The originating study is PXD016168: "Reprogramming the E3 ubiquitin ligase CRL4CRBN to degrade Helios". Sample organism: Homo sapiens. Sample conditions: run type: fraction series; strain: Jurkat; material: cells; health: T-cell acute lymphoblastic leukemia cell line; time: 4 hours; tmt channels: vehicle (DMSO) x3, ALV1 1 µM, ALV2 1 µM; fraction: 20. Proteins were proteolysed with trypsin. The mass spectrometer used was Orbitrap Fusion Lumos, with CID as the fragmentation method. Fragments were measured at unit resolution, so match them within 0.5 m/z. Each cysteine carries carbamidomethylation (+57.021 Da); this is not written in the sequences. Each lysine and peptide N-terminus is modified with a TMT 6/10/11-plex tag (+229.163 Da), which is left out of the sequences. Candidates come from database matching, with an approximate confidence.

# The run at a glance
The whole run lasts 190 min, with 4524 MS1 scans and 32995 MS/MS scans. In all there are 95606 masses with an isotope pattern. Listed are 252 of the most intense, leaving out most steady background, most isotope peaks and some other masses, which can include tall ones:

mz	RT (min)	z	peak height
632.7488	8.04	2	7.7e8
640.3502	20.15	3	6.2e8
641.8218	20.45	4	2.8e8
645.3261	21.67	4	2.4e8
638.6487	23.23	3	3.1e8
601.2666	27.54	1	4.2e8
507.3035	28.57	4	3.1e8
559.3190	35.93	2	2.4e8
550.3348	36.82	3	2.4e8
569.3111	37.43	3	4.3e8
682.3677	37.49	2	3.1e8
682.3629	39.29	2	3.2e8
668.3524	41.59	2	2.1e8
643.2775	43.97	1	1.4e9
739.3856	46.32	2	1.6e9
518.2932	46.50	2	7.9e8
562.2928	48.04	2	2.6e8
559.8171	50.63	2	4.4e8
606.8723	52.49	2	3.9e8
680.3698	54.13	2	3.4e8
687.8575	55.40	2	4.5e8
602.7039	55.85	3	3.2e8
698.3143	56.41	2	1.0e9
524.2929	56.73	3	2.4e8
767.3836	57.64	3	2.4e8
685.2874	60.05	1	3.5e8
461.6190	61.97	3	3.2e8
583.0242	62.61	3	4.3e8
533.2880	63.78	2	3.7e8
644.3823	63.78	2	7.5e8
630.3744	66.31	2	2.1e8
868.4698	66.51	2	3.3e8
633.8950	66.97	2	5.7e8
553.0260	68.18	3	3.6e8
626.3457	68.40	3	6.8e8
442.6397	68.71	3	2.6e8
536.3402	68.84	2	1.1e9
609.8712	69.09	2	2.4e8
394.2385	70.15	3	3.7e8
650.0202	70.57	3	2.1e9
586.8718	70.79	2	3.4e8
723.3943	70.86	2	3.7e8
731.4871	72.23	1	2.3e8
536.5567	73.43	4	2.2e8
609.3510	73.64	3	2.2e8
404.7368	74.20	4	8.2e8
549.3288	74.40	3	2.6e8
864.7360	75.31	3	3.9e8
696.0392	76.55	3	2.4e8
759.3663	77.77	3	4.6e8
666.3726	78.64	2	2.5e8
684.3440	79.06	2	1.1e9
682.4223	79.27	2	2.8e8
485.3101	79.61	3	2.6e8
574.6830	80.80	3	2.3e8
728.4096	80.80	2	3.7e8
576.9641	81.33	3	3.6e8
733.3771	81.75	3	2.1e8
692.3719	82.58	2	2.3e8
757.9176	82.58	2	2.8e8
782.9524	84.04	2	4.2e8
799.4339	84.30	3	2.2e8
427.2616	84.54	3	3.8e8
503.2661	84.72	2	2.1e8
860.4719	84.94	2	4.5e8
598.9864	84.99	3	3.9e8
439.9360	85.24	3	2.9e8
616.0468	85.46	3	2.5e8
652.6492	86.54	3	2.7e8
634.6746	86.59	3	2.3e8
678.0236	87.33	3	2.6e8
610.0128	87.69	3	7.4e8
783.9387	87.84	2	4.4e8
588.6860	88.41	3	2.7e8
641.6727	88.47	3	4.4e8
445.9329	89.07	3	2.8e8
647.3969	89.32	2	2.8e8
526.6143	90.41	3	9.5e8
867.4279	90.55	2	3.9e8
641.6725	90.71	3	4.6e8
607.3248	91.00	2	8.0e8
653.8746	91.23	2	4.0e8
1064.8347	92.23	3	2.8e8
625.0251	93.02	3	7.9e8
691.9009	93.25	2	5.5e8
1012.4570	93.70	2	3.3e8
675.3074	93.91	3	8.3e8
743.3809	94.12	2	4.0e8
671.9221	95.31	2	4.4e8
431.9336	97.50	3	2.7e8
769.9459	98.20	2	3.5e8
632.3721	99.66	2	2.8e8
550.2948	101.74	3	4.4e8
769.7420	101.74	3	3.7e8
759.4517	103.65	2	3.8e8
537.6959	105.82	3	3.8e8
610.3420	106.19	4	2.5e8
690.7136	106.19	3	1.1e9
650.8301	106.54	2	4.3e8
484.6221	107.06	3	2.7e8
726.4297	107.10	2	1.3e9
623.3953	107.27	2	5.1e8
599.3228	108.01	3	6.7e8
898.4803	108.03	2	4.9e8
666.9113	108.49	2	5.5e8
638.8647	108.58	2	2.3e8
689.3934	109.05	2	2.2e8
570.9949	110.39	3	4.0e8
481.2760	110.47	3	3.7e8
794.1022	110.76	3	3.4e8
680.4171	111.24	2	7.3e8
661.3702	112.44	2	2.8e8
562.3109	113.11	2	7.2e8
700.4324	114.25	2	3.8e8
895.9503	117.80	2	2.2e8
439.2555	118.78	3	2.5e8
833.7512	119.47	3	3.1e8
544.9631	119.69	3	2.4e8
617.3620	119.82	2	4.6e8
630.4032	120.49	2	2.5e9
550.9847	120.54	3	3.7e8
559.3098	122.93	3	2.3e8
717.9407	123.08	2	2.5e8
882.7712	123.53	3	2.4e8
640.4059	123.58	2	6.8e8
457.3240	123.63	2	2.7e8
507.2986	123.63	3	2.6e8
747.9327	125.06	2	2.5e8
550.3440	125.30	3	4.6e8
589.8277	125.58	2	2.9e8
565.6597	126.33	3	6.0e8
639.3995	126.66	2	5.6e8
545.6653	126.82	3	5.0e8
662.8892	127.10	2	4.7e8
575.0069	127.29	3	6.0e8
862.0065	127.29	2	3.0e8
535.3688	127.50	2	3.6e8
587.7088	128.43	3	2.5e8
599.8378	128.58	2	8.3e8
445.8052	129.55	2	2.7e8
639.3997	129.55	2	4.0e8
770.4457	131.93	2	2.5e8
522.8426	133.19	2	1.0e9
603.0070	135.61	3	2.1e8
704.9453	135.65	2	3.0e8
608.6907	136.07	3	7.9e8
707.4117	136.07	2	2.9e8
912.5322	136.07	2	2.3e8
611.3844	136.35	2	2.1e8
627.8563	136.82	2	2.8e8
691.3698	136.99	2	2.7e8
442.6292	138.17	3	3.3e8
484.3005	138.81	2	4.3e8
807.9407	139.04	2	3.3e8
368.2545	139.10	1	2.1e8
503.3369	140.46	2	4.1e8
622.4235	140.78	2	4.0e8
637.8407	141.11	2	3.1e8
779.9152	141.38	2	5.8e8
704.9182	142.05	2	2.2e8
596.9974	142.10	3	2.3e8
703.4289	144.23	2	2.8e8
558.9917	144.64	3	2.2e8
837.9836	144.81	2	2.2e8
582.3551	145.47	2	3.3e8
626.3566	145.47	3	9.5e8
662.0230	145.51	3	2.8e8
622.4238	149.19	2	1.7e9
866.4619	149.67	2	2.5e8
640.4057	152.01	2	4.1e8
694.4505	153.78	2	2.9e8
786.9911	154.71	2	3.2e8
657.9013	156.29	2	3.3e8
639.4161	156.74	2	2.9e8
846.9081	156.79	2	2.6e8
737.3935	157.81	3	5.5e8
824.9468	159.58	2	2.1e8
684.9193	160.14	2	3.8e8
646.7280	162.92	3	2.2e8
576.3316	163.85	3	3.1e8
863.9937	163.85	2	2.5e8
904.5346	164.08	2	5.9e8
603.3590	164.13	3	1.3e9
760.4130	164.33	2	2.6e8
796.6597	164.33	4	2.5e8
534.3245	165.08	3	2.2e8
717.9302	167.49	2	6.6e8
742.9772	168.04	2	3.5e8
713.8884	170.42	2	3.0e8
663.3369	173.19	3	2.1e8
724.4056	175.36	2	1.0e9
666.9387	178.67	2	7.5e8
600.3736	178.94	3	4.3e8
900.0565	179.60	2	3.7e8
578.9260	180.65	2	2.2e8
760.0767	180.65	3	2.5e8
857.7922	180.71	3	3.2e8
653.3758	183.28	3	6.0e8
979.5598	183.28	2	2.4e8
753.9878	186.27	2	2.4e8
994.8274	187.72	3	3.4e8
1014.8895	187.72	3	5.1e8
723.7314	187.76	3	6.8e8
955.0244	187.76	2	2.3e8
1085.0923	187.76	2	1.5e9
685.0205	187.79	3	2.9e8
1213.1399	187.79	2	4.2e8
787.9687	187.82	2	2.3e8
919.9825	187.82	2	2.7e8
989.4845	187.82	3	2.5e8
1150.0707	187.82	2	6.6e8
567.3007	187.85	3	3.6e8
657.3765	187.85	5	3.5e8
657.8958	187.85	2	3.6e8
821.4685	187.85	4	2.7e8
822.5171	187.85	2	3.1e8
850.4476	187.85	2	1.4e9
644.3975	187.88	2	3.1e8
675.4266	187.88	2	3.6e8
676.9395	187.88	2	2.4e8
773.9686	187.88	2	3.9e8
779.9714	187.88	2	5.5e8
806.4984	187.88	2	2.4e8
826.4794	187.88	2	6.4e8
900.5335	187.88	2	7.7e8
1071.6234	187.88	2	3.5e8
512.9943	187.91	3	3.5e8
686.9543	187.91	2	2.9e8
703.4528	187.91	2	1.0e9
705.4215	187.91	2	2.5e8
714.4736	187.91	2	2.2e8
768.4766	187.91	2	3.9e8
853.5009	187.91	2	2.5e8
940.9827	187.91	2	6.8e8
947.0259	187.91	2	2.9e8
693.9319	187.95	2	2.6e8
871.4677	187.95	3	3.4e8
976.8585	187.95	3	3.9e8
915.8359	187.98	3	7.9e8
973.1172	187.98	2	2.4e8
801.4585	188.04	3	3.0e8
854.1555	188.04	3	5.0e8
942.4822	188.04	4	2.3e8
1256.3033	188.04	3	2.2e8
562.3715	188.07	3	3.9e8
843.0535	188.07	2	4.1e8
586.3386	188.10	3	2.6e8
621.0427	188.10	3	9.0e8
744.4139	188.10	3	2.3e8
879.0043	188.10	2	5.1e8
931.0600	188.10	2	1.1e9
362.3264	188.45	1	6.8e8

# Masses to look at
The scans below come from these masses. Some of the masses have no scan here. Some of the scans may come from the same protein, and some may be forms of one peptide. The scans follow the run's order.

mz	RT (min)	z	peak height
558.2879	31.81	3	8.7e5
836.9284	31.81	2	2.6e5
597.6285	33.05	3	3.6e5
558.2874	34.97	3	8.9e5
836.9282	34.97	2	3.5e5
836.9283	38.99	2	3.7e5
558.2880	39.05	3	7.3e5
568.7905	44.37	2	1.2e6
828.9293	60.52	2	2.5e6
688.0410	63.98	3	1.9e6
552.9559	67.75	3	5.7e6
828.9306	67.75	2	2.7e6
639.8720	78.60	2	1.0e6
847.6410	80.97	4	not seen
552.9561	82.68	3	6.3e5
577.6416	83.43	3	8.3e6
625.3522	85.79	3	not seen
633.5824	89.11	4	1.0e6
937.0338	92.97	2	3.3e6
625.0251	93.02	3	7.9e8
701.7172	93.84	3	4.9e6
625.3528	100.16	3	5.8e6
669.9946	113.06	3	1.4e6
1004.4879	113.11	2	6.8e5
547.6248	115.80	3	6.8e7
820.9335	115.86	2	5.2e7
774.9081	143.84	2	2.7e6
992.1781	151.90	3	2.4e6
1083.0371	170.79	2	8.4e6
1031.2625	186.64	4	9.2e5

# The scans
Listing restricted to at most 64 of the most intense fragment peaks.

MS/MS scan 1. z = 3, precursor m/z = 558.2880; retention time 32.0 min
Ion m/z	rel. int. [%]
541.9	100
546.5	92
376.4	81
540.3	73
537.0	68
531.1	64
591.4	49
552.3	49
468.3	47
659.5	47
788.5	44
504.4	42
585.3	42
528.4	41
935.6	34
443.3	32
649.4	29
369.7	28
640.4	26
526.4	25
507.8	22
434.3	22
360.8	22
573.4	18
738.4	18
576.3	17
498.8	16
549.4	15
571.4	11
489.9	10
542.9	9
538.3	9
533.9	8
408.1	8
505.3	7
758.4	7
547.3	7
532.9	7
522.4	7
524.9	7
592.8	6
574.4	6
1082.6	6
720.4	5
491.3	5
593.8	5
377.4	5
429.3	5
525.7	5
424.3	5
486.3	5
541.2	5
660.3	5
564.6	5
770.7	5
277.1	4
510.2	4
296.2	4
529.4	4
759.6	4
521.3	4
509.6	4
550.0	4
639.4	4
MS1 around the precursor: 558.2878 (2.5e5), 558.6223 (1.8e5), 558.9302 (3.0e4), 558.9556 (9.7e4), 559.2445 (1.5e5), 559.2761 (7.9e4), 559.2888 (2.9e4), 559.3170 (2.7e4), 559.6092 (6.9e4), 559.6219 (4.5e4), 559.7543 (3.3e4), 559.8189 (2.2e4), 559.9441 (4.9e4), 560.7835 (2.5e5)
Likeliest peptide: QAVMEM(ox)M(ox)SQK [0.99]
Annotation: 369.7 [y4++], 376.4 [y1+], 377.4 [y1+ 13C], 429.3 [b2+], 434.3 [y5-H2O++], 443.3 [y5++], 468.3 [b6++], 498.8 [y6-H2O++], 504.4 [y2+], 505.3 [y2+ 13C], 507.8 [y6++], 528.4 [b3+], 529.4 [b3+ 13C], 532.9 [b7-H2O++], 541.9 [b7++], 552.3 [precursor-H2O+++], 573.4 [y7++ or y3-H2O+], 576.3 [b8-H2O++], 585.3 [b8++], 591.4 [y3+], 640.4 [b9-H2O++], 649.4 [b9++ or y9-H2O++], 659.5 [b4+], 660.3 [b4+ 13C], 720.4 [y4-H2O+], 738.4 [y4+], 788.5 [b5+], 935.6 [b6+], 1082.6 [b7+]

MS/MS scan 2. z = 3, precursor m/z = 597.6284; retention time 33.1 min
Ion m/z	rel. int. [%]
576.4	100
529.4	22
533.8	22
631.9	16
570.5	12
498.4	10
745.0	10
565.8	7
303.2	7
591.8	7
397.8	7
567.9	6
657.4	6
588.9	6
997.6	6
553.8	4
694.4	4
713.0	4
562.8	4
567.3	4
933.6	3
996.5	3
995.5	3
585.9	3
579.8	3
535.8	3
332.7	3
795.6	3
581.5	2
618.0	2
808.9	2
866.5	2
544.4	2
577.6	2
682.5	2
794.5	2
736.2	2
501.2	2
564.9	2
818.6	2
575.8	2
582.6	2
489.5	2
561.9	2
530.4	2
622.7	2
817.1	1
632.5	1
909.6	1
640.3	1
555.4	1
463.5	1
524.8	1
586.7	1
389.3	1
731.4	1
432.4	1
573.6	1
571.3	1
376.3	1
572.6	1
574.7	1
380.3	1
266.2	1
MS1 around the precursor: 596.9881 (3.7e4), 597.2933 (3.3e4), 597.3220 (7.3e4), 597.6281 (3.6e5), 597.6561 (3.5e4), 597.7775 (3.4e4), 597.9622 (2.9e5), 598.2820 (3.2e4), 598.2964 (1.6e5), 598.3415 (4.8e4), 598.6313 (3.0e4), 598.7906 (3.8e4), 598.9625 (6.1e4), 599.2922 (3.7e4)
Likeliest peptide: GM(ox)FTISDHQPEQR [0.99]
Annotation: 303.2 [y2+], 397.8 [y6++], 529.4 [y4+], 530.4 [y4+ 13C], 567.9 [b8++], 581.5 [b3+], 631.9 [b9++], 657.4 [y5+], 682.5 [b4+], 745.0 [b11++], 794.5 [y6+], 795.6 [b5+], 808.9 [b12++], 996.5 [y8+], 997.6 [b7+]

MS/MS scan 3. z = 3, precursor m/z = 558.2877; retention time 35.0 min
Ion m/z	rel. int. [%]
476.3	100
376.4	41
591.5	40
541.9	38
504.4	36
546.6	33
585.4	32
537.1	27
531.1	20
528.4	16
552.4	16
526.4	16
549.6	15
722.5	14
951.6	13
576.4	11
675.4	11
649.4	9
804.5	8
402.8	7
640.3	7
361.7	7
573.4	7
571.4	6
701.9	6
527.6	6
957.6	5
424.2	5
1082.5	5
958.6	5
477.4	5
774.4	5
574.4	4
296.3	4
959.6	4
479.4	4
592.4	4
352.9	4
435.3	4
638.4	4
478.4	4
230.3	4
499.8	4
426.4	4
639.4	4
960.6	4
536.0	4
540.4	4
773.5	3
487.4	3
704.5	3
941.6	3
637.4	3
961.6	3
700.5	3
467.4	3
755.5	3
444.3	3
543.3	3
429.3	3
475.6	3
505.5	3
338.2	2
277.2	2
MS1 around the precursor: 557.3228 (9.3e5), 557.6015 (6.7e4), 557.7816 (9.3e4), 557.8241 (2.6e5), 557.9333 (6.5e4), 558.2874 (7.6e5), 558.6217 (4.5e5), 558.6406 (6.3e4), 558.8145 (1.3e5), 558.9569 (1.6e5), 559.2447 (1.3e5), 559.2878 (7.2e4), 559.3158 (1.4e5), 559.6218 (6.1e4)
Same precursor as scan 1, but 3 min later. A modification may sit on another residue here, which would move the fragments between the two sites. Shared peaks include scan 1's b2+, b3+, b7+, b7++, b8++, y1+, y2+ and y3+.
Likeliest peptide: QAVM(ox)EM(ox)MSQK [0.99]
Annotation: 296.3 [y3++], 376.4 [y1+], 402.8 [b5++], 429.3 [b2+], 435.3 [y5++], 476.3 [b6++], 487.4 [y2-NH3+], 499.8 [y6++], 504.4 [y2+], 505.5 [y2+ 13C], 528.4 [b3+], 541.9 [b7++], 552.4 [precursor-H2O+++], 576.4 [b8-H2O++], 585.4 [b8++], 591.5 [y3+], 592.4 [y3+ 13C], 649.4 [b9++ or y9-H2O++], 675.4 [b4+], 704.5 [y4-H2O+], 722.5 [y4+], 804.5 [b5+], 951.6 [b6+], 1082.5 [b7+]

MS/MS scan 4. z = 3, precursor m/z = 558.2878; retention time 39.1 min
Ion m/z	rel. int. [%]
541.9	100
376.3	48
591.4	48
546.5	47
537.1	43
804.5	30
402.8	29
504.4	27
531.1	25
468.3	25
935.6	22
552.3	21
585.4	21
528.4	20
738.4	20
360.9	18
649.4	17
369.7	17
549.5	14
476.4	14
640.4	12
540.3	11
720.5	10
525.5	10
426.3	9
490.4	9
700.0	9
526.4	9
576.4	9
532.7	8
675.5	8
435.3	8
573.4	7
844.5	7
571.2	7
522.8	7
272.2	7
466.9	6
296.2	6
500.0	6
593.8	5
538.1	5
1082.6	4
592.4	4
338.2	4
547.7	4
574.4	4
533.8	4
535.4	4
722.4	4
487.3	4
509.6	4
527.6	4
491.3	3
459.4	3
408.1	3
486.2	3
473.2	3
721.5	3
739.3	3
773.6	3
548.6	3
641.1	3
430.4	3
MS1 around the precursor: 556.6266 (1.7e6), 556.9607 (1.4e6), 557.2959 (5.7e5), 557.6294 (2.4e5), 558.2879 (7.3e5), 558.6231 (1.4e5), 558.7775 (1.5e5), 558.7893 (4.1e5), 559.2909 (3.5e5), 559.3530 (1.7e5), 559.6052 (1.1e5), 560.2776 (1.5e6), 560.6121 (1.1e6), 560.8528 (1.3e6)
The same precursor as scan 3, but 4 min later. A modification may sit on another residue here, which would move the fragments between the two sites. Recurring here: that scan's b7+, b7++, b8++, y1+, y2+, y3+, y5++ and y6++.
Likeliest peptide: QAVM(ox)EMM(ox)SQK [0.98]
Annotation: 369.7 [y4++], 376.3 [y1+], 402.8 [b5++], 426.3 [y5-H2O++], 435.3 [y5++], 459.4 [b6-H2O++], 468.3 [b6++], 487.3 [y2-NH3+], 500.0 [y6++], 504.4 [y2+], 528.4 [b3+], 541.9 [b7++], 576.4 [b8-H2O++], 585.4 [b8++], 591.4 [y3+], 592.4 [y3+ 13C], 640.4 [b9-H2O++], 649.4 [b9++ or y9-H2O++], 675.5 [b4+], 720.5 [y4-H2O+], 738.4 [y4+], 739.3 [y4+ 13C], 804.5 [b5+], 935.6 [b6+], 1082.6 [b7+]

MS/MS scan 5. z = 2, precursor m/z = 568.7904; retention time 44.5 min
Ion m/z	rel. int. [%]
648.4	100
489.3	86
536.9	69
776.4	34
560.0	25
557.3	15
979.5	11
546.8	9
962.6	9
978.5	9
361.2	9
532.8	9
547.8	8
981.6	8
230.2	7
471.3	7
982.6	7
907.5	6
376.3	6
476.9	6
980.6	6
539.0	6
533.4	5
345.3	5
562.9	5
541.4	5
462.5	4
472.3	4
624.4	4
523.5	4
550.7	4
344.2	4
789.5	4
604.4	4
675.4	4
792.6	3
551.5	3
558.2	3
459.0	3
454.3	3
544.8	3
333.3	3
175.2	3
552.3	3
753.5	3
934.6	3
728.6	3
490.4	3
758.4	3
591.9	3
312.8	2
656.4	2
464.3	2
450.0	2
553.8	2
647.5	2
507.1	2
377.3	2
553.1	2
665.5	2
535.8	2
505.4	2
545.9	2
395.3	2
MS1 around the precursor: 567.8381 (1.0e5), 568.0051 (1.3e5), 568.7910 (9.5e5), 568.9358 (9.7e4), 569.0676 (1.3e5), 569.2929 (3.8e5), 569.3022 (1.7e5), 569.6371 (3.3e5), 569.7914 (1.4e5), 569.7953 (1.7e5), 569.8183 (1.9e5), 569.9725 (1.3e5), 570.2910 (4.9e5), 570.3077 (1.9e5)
Likeliest peptide: MTADQWR [0.99]
Annotation: 175.2 [y1+], 333.3 [a1+], 344.2 [y2-NH3+], 361.2 [y2+ or b1+], 471.3 [y3-H2O+], 489.3 [y3+], 490.4 [y3+ 13C], 505.4 [a3+], 533.4 [b3+], 560.0 [precursor-H2O++], 604.4 [y4+], 648.4 [b4+], 675.4 [y5+], 776.4 [y6+], 934.6 [a6+], 962.6 [b6+]

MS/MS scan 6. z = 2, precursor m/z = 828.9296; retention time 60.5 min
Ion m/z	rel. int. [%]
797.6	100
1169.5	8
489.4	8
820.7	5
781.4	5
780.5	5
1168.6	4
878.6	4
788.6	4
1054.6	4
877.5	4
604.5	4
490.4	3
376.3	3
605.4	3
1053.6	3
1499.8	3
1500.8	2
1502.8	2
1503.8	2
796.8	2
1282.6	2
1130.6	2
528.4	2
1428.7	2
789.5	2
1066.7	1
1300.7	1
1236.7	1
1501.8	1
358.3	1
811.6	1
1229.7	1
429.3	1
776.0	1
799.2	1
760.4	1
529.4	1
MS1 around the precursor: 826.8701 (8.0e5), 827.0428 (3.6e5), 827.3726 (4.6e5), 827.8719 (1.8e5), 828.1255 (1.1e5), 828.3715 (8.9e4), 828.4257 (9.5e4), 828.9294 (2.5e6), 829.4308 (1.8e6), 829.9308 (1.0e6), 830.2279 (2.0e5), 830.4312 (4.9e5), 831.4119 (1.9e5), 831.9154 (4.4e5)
Likeliest peptide: QAVMEM(ox)MSQK [0.45]; alternatively QAVMEMM(ox)SQK [0.40]
Annotation (best match): 376.3 [y1+], 788.6 [b5+], 789.5 [b5+ 13C]

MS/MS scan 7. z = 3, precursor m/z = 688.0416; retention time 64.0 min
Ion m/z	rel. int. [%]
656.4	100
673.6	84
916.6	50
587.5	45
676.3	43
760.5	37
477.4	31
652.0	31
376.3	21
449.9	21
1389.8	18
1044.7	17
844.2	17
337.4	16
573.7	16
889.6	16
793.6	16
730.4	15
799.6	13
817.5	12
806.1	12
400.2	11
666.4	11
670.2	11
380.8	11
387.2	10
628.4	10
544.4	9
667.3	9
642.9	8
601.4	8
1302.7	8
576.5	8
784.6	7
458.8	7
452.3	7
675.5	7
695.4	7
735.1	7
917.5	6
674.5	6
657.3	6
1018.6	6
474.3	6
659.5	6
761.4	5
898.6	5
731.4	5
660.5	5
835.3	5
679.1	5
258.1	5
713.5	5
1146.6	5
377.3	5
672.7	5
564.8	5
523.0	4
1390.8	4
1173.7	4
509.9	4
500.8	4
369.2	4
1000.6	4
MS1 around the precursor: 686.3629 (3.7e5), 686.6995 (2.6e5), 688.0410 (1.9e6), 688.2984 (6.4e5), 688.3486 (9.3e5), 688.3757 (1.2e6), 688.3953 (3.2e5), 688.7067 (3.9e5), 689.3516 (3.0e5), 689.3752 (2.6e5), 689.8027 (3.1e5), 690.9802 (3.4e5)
Likeliest peptide: GSAVDASVQEESPVTK [0.99]
Annotation: 337.4 [y4++], 376.3 [y1+], 377.3 [y1+ 13C], 380.8 [y5++], 449.9 [b8-H2O++], 458.8 [b8++], 477.4 [y2+], 509.9 [y7++], 523.0 [b9++], 544.4 [b4+], 573.7 [y8++], 576.5 [y3+], 587.5 [b10++], 642.9 [b11-H2O++], 652.0 [b11++], 659.5 [b5+], 673.6 [y4+], 674.5 [y4+ 13C], 695.4 [b12++], 730.4 [b6+], 731.4 [b6+ 13C], 735.1 [b13-H2O++], 760.5 [y5+], 761.4 [y5+ 13C], 784.6 [b14-H2O++], 793.6 [b14++], 799.6 [b7-H2O+], 817.5 [b7+], 844.2 [b15++], 889.6 [y6+], 898.6 [b8-H2O+], 916.6 [b8+], 917.5 [b8+ 13C], 1000.6 [y7-H2O+], 1018.6 [y7+], 1044.7 [b9+], 1146.6 [y8+], 1173.7 [b10+], 1302.7 [b11+], 1389.8 [b12+], 1390.8 [b12+ 13C]

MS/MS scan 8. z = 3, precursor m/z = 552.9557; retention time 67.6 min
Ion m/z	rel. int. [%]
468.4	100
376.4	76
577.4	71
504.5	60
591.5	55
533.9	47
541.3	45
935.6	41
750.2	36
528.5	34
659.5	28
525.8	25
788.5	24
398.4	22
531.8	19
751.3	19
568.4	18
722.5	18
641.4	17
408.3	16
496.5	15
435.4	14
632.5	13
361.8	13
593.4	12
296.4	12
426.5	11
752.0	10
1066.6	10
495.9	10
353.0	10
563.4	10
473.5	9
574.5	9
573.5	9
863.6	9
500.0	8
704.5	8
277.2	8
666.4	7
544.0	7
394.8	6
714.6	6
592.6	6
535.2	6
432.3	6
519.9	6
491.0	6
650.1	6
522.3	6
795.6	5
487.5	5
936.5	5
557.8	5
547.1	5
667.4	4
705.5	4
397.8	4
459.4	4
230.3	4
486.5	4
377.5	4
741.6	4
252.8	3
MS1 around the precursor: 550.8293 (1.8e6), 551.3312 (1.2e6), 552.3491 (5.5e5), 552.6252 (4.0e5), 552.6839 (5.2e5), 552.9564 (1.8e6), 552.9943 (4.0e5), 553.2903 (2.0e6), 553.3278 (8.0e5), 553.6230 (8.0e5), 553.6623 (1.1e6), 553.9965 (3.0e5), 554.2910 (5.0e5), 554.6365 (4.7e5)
Against scan 3, this peptide measures about 16.00 Da lighter. Shared peaks include that scan's b3+, y1+, y2+, y3+, y3++, y4+, y5++ and y6++. Moved by the same mass, divided by the ion's charge: scan 3's b4+ to 659.5, b5+ to 788.5, b5++ to 394.8, b6+ to 935.6, b6++ to 468.4.
Likeliest peptide: QAVMEM(ox)MSQK [0.99]
Annotation: 252.8 [y2++], 296.4 [y3++], 361.8 [y4++], 376.4 [y1+], 377.5 [y1+ 13C], 394.8 [b5++], 426.5 [y5-H2O++], 435.4 [y5++], 459.4 [b6-H2O++], 468.4 [b6++], 487.5 [y2-NH3+], 500.0 [y6++], 504.5 [y2+], 528.5 [b3+], 533.9 [b7++], 568.4 [b8-H2O++], 573.5 [y3-H2O+], 574.5 [y3-NH3+], 577.4 [b8++], 591.5 [y3+], 592.6 [y3+ 13C], 632.5 [b9-H2O++], 659.5 [b4+], 704.5 [y4-H2O+], 722.5 [y4+], 788.5 [b5+], 935.6 [b6+], 936.5 [b6+ 13C], 1066.6 [b7+]

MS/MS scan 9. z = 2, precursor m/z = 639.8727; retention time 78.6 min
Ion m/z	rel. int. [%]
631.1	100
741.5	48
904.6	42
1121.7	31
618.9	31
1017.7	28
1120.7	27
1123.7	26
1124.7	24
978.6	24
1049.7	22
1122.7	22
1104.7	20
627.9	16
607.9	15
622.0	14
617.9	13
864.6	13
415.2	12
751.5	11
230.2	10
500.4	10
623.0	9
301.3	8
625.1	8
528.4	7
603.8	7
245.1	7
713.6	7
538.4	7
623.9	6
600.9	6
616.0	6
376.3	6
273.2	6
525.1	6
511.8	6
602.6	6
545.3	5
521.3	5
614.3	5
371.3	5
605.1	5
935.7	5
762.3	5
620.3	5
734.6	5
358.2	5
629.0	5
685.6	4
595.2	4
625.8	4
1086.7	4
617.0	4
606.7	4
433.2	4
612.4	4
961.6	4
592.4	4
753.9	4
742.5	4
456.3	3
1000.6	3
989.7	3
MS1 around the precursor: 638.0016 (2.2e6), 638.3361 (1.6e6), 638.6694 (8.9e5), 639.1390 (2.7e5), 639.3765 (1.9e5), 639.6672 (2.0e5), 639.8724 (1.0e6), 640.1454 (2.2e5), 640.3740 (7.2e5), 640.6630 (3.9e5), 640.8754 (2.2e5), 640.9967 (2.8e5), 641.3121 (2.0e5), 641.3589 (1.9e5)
Likeliest peptide: ANLNVYISR [0.99]
Annotation: 245.1 [y2-NH3+], 273.2 [a1+], 301.3 [b1+], 358.2 [y3-NH3+], 376.3 [y6++], 415.2 [b2+], 500.4 [a3+], 521.3 [y4-NH3+], 528.4 [b3+], 538.4 [y4+], 620.3 [y5-NH3+], 631.1 [precursor-H2O++], 713.6 [a5+], 741.5 [b5+], 742.5 [b5+ 13C], 751.5 [y6+], 864.6 [y7+], 904.6 [b6+], 961.6 [y8-NH3+], 978.6 [y8+], 989.7 [a7+], 1000.6 [b7-NH3+], 1017.7 [b7+], 1086.7 [b8-H2O+], 1104.7 [b8+]

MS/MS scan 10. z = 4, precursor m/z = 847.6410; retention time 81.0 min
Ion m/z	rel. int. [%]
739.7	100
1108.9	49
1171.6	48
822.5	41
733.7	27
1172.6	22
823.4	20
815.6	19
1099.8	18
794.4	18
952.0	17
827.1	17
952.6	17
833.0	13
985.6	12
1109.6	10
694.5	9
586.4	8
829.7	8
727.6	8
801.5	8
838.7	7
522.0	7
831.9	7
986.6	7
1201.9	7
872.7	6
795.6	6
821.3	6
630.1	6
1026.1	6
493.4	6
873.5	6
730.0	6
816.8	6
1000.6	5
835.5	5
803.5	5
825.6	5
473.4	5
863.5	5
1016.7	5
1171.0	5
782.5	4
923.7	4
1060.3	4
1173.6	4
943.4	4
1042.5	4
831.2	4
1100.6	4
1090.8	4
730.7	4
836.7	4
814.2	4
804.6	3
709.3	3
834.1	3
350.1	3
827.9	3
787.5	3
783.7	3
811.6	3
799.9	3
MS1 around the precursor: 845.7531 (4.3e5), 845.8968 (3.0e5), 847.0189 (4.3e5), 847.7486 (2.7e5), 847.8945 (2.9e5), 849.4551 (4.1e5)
Likeliest peptide: DCFGLYGEPSEGTTGQAESSCHPGEQK via the M+1 peak [0.95]
Annotation: 694.5 [y10++], 709.3 [b4+], 739.7 [y19+++], 787.5 [y5+], 794.4 [y12++ or a5+], 822.5 [b5+ or y13++], 923.7 [y15++], 952.0 [y16++], 985.6 [b6+], 986.6 [b6+ 13C], 1016.7 [y17++], 1042.5 [b7+], 1099.8 [b19-H2O++ or y19-H2O++], 1108.9 [y19++ or b19++], 1171.6 [y8+ or b8+]

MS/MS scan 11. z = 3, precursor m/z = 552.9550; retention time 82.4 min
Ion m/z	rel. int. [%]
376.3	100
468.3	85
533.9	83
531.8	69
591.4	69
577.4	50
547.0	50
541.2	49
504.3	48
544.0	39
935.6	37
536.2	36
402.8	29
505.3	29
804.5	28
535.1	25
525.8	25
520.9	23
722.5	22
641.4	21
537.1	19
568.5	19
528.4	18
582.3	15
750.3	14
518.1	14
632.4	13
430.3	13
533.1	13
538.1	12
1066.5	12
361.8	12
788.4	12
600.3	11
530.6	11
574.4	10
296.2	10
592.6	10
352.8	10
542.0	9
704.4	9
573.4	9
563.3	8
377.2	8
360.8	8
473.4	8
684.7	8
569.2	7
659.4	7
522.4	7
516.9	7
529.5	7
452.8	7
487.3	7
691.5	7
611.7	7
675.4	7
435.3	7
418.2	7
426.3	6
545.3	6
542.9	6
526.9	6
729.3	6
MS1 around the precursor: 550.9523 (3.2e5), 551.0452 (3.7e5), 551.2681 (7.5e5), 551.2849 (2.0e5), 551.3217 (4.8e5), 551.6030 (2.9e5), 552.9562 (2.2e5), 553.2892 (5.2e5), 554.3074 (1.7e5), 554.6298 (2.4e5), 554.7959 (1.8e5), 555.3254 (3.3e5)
Same precursor as scan 8, but 15 min later. A modification may sit on another residue here, which would move the fragments between the two sites. The peaks in common include scan 8's b7++, b8++, y1+, y2+, y3+, y3++, y4+ and y4++.
Likeliest peptide: QAVM(ox)EMMSQK [0.90]; alternatively QAVMEM(ox)MSQK [0.05]
Annotation (best match): 296.2 [y3++], 361.8 [y4++], 376.3 [y1+], 377.2 [y1+ 13C], 402.8 [b5++], 468.3 [b6++], 487.3 [y2-NH3+], 504.3 [y2+], 528.4 [b3+], 529.5 [b3+ 13C], 533.9 [b7++], 547.0 [precursor-H2O+++], 568.5 [b8-H2O++], 573.4 [y3-H2O+], 574.4 [y3-NH3+], 577.4 [b8++], 591.4 [y3+], 592.6 [y3+ 13C], 632.4 [b9-H2O++], 641.4 [b9++ or y9-H2O++], 675.4 [b4+], 722.5 [y4+], 804.5 [b5+], 935.6 [b6+], 1066.5 [b7+]

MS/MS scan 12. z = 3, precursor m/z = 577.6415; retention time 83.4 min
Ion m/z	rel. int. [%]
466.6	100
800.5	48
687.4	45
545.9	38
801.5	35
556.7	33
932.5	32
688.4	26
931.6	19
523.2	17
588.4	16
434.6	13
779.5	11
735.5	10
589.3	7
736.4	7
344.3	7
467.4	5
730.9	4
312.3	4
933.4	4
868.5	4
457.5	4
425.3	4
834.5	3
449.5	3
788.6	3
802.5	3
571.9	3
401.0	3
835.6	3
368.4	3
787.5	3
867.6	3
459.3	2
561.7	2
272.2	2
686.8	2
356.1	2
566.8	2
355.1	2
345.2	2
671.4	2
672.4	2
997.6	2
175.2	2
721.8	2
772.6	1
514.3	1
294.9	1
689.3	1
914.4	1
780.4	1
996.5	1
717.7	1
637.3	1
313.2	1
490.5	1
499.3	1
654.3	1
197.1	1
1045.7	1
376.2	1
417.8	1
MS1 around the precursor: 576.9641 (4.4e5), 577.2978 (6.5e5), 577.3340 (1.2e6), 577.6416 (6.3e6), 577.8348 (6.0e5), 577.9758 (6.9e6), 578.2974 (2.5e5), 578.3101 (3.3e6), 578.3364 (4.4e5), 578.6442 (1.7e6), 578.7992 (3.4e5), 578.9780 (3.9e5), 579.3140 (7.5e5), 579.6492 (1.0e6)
Likeliest peptide: NDEVLPVM(ox)YIHR [0.99]
Annotation: 312.3 [y2+], 344.3 [b1+], 368.4 [y5++], 425.3 [y3+], 449.5 [b6++], 459.3 [b2+], 466.6 [y7++], 523.2 [y8++], 588.4 [y4+ or b3+], 687.4 [b4+], 688.4 [b4+ 13C], 735.5 [y5+], 800.5 [b5+], 834.5 [y6+], 931.6 [y7+]

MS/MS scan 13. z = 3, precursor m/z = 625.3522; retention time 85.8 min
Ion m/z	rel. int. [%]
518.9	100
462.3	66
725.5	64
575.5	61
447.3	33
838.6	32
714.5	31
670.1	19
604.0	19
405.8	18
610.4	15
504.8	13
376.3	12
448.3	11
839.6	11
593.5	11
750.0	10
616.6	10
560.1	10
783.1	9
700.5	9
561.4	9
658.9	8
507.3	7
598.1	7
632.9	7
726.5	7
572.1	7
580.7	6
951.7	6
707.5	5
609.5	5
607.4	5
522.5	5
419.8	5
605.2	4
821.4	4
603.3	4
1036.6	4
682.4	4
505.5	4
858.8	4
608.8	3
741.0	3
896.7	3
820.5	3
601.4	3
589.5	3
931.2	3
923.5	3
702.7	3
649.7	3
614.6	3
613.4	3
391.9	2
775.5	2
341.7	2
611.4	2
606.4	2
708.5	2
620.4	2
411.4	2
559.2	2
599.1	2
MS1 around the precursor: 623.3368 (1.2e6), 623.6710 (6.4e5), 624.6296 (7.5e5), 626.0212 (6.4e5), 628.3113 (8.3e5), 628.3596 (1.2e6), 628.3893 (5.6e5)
Likeliest peptide: AEHDQLLLN(deam)YAK [0.99]
Annotation: 376.3 [y1+], 405.8 [b5++], 447.3 [y2+], 448.3 [y2+ 13C], 462.3 [b6++], 518.9 [b7++], 575.5 [b8++], 593.5 [y3-NH3+], 610.4 [y3+], 611.4 [y3+ 13C], 632.9 [b9++], 682.4 [b4+], 707.5 [y4-H2O+], 714.5 [b10++], 725.5 [y4+], 726.5 [y4+ 13C], 750.0 [b11++], 820.5 [y5-H2O+], 838.6 [y5+], 839.6 [y5+ 13C], 923.5 [b6+], 951.7 [y6+], 1036.6 [b7+]

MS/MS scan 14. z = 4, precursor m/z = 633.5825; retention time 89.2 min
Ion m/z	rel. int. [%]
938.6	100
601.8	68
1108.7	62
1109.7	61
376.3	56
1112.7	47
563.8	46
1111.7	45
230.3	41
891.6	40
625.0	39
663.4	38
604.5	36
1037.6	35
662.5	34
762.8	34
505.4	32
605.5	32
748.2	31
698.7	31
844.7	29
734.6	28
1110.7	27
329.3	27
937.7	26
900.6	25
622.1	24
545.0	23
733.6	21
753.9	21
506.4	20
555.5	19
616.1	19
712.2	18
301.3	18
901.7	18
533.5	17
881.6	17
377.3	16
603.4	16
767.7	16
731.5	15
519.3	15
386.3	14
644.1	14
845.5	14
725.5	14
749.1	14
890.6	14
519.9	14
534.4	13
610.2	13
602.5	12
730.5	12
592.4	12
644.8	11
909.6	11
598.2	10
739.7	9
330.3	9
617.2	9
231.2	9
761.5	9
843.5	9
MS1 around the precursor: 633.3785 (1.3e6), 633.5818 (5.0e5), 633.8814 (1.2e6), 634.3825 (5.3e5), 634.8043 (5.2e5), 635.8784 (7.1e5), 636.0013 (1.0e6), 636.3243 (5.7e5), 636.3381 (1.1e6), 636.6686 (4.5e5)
Likeliest peptide: EDEAGLHQSQAVHGLELEALR [0.99]
Annotation: 545.0 [b13+++], 555.5 [b8++], 601.8 [y5+ or b15+++], 603.4 [b3+], 604.5 [y11++], 644.1 [y18+++], 698.7 [b11++], 712.2 [y13++], 725.5 [y20+++ or b18+++], 730.5 [y6+], 731.5 [b5+], 748.2 [b12++], 843.5 [y7+], 844.7 [b6+ or y15++], 900.6 [y8+], 1037.6 [y9+]

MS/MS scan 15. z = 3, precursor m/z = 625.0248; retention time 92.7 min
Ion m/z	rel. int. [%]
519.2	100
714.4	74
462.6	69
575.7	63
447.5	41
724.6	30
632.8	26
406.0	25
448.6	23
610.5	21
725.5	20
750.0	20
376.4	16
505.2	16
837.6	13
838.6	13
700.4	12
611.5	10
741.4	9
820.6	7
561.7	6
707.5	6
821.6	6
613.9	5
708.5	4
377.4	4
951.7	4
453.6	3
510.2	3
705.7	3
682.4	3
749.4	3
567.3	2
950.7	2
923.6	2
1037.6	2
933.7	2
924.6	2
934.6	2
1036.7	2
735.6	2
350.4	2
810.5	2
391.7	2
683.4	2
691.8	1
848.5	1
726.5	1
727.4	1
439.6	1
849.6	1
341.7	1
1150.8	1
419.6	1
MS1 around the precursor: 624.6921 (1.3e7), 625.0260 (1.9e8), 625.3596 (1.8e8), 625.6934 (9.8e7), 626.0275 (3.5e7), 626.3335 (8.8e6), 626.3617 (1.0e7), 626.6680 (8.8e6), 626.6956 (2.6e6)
Compared with scan 13, this peptide measures about 0.98 Da lighter. Shared peaks include that scan's b6++, b7+, b7++, b8++, b9++, y1+, y2+ and y3+.
Likeliest peptide: AEHDQLLLNYAK [0.99]
Annotation: 376.4 [y1+], 377.4 [y1+ 13C], 406.0 [b5++], 447.5 [y2+], 462.6 [b6++], 519.2 [b7++], 567.3 [b3+], 575.7 [b8++], 610.5 [y3+], 611.5 [y3+ 13C], 632.8 [b9++], 682.4 [b4+], 683.4 [b4+ 13C], 707.5 [y4-NH3+], 724.6 [y4+], 749.4 [b11++], 820.6 [y5-NH3+], 837.6 [y5+], 923.6 [b6+], 950.7 [y6+], 1036.7 [b7+]

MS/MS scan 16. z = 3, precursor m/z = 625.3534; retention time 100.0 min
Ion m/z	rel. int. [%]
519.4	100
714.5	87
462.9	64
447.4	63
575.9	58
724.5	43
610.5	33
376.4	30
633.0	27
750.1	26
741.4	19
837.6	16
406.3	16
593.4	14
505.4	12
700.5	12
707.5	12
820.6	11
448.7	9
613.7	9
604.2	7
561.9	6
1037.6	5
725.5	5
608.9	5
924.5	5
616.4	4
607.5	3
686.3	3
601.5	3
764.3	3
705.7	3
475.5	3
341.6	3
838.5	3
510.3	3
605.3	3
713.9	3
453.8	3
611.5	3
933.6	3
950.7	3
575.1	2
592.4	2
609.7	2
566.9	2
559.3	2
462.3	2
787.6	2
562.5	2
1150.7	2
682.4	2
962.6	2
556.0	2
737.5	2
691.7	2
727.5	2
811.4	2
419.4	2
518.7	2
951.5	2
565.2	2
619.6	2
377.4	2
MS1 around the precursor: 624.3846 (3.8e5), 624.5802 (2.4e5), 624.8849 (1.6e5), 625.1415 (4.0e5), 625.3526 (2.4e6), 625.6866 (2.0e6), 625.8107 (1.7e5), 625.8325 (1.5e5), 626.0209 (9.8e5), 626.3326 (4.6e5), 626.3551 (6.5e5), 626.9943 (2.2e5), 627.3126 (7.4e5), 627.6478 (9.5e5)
Same precursor as scan 13, but 14 min later. A modification may sit on another residue here, which would move the fragments between the two sites. Shared peaks include scan 13's b4+, b8++, b9++, b10++, b11++, y1+, y2+ and y3+.
Likeliest peptide: AEHDQ(deam)LLLNYAK [0.99]
Annotation: 376.4 [y1+], 377.4 [y1+ 13C], 406.3 [b5++], 419.4 [y5++], 447.4 [y2+], 462.9 [b6++], 519.4 [b7++], 575.9 [b8++], 592.4 [y3-H2O+], 593.4 [y3-NH3+], 610.5 [y3+], 611.5 [y3+ 13C], 633.0 [b9++], 682.4 [b4+], 707.5 [y4-NH3+], 714.5 [b10++], 724.5 [y4+], 725.5 [y4+ 13C], 750.1 [b11++], 787.6 [y11++], 811.4 [b5+], 820.6 [y5-NH3+], 837.6 [y5+], 838.5 [y5+ 13C], 924.5 [b6+], 933.6 [y6-NH3+], 950.7 [y6+], 951.5 [y6+ 13C], 1037.6 [b7+], 1150.7 [b8+]

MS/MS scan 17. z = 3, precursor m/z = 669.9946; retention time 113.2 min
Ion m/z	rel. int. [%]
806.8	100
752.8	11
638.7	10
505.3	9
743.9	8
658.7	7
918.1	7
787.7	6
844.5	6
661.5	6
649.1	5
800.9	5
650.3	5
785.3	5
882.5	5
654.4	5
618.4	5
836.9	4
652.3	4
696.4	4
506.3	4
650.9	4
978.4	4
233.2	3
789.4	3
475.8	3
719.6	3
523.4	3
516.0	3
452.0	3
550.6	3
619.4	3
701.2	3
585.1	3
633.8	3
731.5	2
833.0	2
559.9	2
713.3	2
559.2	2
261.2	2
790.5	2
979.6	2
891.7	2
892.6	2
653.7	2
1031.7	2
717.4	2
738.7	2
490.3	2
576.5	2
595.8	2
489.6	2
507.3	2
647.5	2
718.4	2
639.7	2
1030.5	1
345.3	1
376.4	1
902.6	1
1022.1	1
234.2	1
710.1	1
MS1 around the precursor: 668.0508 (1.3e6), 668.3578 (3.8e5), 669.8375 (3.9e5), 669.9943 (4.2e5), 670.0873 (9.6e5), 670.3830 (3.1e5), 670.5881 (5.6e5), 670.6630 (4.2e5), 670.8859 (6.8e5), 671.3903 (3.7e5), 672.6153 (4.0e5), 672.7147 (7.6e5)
Likeliest peptide: EEGEDLQSCLICVAR [0.90]
Annotation: 505.3 [y4+], 506.3 [y4+ 13C], 618.4 [y5+], 731.5 [y6+], 752.8 [b11++], 789.4 [b5+], 891.7 [y7+], 978.4 [y8+], 979.6 [y8+ 13C]

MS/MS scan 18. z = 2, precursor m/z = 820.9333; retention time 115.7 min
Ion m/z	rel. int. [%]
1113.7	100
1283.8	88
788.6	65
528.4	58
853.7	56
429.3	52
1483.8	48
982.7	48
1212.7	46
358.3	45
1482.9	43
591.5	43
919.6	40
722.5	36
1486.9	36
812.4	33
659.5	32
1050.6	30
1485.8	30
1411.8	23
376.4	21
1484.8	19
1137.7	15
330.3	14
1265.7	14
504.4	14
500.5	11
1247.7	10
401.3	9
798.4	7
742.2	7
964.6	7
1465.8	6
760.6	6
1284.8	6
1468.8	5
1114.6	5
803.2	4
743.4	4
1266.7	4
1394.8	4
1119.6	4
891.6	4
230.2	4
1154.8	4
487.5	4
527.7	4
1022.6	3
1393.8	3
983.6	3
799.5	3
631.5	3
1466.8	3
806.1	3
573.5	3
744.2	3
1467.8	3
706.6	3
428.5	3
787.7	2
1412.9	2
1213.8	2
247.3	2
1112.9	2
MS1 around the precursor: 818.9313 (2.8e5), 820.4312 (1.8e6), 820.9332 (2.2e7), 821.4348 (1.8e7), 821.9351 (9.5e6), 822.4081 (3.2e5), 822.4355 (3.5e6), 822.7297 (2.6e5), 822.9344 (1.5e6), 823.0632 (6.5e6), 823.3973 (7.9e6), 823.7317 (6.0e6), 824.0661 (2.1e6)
Against scan 11, this peptide measures about 15.99 Da lighter. Shared peaks include scan 11's b3+, y1+, y2+, y3+ and y4+. Moved by the same mass: scan 11's b4+ to 659.5, b5+ to 788.6, b6+ to 919.6, b7+ to 1050.6.
Likeliest peptide: QAVMEMMSQK [0.99]
Annotation: 330.3 [a1+], 358.3 [b1+], 376.4 [y1+], 401.3 [a2+], 429.3 [b2+], 487.5 [y2-NH3+], 500.5 [a3+], 504.4 [y2+], 528.4 [b3+], 573.5 [y3-H2O+], 591.5 [y3+], 631.5 [a4+], 659.5 [b4+], 722.5 [y4+], 760.6 [a5+], 788.6 [b5+], 812.4 [precursor-H2O++], 853.7 [y5+], 891.6 [a6+], 919.6 [b6+], 964.6 [y6-H2O+], 982.7 [y6+], 983.6 [y6+ 13C], 1022.6 [a7+], 1050.6 [b7+], 1113.7 [y7+], 1114.6 [y7+ 13C], 1119.6 [b8-H2O+], 1137.7 [b8+], 1212.7 [y8+], 1213.8 [y8+ 13C], 1247.7 [b9-H2O+], 1265.7 [b9+], 1283.8 [y9+], 1284.8 [y9+ 13C]

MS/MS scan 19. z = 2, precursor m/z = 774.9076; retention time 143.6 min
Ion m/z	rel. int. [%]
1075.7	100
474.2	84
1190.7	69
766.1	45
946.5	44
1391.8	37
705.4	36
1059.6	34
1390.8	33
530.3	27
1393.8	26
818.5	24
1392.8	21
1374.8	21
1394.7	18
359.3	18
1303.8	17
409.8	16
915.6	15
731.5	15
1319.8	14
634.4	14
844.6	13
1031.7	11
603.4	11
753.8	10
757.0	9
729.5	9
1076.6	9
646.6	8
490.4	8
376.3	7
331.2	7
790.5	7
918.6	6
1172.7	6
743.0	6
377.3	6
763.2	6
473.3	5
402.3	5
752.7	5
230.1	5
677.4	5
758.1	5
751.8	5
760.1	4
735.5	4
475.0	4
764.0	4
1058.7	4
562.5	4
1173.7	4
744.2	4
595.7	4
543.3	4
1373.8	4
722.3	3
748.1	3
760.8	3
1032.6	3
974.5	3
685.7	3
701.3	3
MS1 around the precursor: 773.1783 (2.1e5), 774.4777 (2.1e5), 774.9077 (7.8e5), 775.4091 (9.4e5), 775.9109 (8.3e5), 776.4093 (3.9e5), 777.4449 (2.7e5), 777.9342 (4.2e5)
Likeliest peptide: EDCALQLMLAR [0.99]
Annotation: 331.2 [a1+], 359.3 [y3+ or b1+], 473.3 [y4-NH3+], 474.2 [b2+], 490.4 [y4+], 603.4 [y5+], 634.4 [b3+], 677.4 [a4+], 705.4 [b4+], 731.5 [y6+], 766.1 [precursor-H2O++], 790.5 [a5+], 818.5 [b5+], 844.6 [y7+], 915.6 [y8+], 918.6 [a6+], 946.5 [b6+], 1031.7 [a7+], 1059.6 [b7+], 1075.7 [y9+], 1076.6 [y9+ 13C], 1190.7 [y10+], 1303.8 [b9+], 1374.8 [b10+]

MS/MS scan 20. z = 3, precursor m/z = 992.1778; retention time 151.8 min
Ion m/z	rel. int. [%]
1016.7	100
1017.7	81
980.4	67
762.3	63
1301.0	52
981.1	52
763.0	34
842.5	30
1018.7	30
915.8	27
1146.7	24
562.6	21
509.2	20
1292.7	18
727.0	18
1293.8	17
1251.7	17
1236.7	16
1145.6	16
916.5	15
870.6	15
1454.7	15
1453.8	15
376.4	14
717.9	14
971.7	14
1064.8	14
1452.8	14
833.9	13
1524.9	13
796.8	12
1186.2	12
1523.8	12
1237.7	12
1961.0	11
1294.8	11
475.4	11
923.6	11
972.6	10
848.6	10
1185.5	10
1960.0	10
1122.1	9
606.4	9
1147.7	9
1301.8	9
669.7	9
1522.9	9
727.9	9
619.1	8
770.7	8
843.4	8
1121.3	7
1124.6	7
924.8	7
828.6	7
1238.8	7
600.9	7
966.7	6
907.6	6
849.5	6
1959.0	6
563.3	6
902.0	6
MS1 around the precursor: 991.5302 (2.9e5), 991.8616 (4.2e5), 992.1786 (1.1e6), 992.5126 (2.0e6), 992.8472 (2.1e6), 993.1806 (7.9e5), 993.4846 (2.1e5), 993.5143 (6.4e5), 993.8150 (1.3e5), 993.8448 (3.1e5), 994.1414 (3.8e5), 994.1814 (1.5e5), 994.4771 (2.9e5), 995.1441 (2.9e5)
Likeliest peptide: HEQLSVAEITNACFEPANQMVK [0.99]
Annotation: 376.4 [y1+], 475.4 [y2+], 562.6 [b8++], 606.4 [y3+], 619.1 [b9++], 669.7 [b10++], 762.3 [b12++ or y11++], 848.6 [y5+], 849.5 [y5+ 13C], 915.8 [b14++], 923.6 [b6+], 966.7 [a7+], 980.4 [b15++], 1016.7 [y7+], 1017.7 [y7+ 13C], 1121.3 [b18++], 1145.6 [y8+], 1185.5 [b19++], 1236.7 [b9+], 1237.7 [b9+ 13C], 1292.7 [y9+], 1293.8 [y9+ 13C], 1452.8 [y10+], 1453.8 [y10+ 13C], 1522.9 [b12+], 1523.8 [y11+], 1524.9 [y11+ 13C], 1959.0 [b15+]

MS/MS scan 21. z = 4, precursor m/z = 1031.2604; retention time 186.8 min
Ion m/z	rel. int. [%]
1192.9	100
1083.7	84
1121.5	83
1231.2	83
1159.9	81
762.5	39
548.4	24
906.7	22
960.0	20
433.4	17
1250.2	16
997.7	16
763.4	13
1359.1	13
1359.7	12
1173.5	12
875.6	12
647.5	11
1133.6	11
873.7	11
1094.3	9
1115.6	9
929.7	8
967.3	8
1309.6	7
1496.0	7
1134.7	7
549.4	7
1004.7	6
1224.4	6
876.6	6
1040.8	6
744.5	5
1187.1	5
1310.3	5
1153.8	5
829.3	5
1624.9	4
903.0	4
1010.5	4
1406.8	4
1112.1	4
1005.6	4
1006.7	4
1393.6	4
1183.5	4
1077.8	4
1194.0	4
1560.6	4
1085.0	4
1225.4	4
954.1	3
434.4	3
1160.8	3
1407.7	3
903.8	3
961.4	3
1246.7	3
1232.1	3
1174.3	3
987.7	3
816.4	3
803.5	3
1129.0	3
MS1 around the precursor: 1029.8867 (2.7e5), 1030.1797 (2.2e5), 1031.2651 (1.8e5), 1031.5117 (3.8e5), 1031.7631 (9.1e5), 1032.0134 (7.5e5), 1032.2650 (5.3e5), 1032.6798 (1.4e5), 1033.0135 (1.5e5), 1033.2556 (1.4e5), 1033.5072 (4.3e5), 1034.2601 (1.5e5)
Likeliest peptide: RVDVEESEASSSVSISHSASATGNVCIEEIDVDGK [0.90]
Annotation: 433.4 [y2+], 434.4 [y2+ 13C], 548.4 [y3+], 549.4 [y3+ 13C], 647.5 [y4+], 762.5 [y5+], 763.4 [y5+ 13C], 875.6 [y6+], 876.6 [y6+ 13C], 903.0 [b15++], 929.7 [a6+], 1004.7 [y7+], 1005.6 [y7+ 13C], 1094.3 [b19++], 1115.6 [y8-H2O+], 1133.6 [y8+], 1134.7 [y8+ 13C], 1159.9 [y20++], 1173.5 [b21++ or b8+], 1246.7 [y9+], 1359.1 [b25++], 1406.8 [y10+], 1407.7 [y10+ 13C]

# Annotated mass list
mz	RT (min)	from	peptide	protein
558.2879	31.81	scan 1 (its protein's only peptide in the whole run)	QAVMEM(ox)M(ox)SQK	PFDN5 (rests on one peptide)
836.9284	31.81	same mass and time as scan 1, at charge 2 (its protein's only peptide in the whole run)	QAVMEM(ox)M(ox)SQK	PFDN5 (rests on one peptide)
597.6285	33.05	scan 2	GM(ox)FTISDHQPEQR	PCNT
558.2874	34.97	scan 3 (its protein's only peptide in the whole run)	QAVM(ox)EM(ox)MSQK	PFDN5 (rests on one peptide)
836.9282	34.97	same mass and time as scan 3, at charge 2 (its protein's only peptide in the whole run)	QAVM(ox)EM(ox)MSQK	PFDN5 (rests on one peptide)
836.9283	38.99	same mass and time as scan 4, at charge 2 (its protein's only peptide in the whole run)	QAVM(ox)EMM(ox)SQK	PFDN5 (rests on one peptide)
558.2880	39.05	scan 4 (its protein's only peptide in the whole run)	QAVM(ox)EMM(ox)SQK	PFDN5 (rests on one peptide)
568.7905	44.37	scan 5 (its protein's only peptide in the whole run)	MTADQWR	CCDC61 (rests on one peptide)
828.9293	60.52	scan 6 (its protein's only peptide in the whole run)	QAVMEM(ox)MSQK (site uncertain)	PFDN5 (rests on one peptide)
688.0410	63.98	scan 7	GSAVDASVQEESPVTK	PCNT
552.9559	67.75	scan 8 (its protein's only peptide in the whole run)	QAVMEM(ox)MSQK	PFDN5 (rests on one peptide)
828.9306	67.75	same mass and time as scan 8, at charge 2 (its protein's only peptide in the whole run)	QAVMEM(ox)MSQK	PFDN5 (rests on one peptide)
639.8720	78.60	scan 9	ANLNVYISR	RALGAPA1
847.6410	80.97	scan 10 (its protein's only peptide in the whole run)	DCFGLYGEPSEGTTGQAESSCHPGEQK via the M+1 peak	NCOA2 (rests on one peptide)
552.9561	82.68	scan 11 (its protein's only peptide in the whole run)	QAVM(ox)EMMSQK (site uncertain)	PFDN5 (rests on one peptide)
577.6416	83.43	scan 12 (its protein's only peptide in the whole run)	NDEVLPVM(ox)YIHR	SNIP1 (rests on one peptide)
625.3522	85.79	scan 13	AEHDQLLLN(deam)YAK	LMNB1
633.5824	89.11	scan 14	EDEAGLHQSQAVHGLELEALR	PCNT
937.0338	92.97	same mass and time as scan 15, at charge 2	AEHDQLLLNYAK	LMNB1
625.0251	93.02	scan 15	AEHDQLLLNYAK	LMNB1
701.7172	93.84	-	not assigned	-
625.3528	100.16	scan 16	AEHDQ(deam)LLLNYAK	LMNB1
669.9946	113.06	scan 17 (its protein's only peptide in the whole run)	EEGEDLQSCLICVAR	NCOA2 (rests on one peptide)
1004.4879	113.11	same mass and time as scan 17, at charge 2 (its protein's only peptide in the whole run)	EEGEDLQSCLICVAR	NCOA2 (rests on one peptide)
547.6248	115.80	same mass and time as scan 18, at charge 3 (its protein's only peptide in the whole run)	QAVMEMMSQK	PFDN5 (rests on one peptide)
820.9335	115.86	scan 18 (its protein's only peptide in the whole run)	QAVMEMMSQK	PFDN5 (rests on one peptide)
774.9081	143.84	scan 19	EDCALQLMLAR	PCNT
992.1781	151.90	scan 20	HEQLSVAEITNACFEPANQMVK	TUBA1A (or a close relative)
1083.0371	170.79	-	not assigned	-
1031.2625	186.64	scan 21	RVDVEESEASSSVSISHSASATGNVCIEEIDVDGK	LMNB1

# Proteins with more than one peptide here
- Scans 2, 7, 14 and 19: 4 peptides of Pericentrin (PCNT, O95613). These scans cover residues 43-58, 170-182, 231-251 and 858-868 of its 3336 residues.
- Scans 10 and 17: 2 peptides of Nuclear receptor coactivator 2 (NCOA2, Q15596). These scans cover residues 240-254 and 584-610 of its 1464 residues.
- Scans 13, 15, 16 and 21: 2 peptides of Lamin-B1 (LMNB1, P20700). These scans cover residues 112-123 and 418-452 of its 586 residues.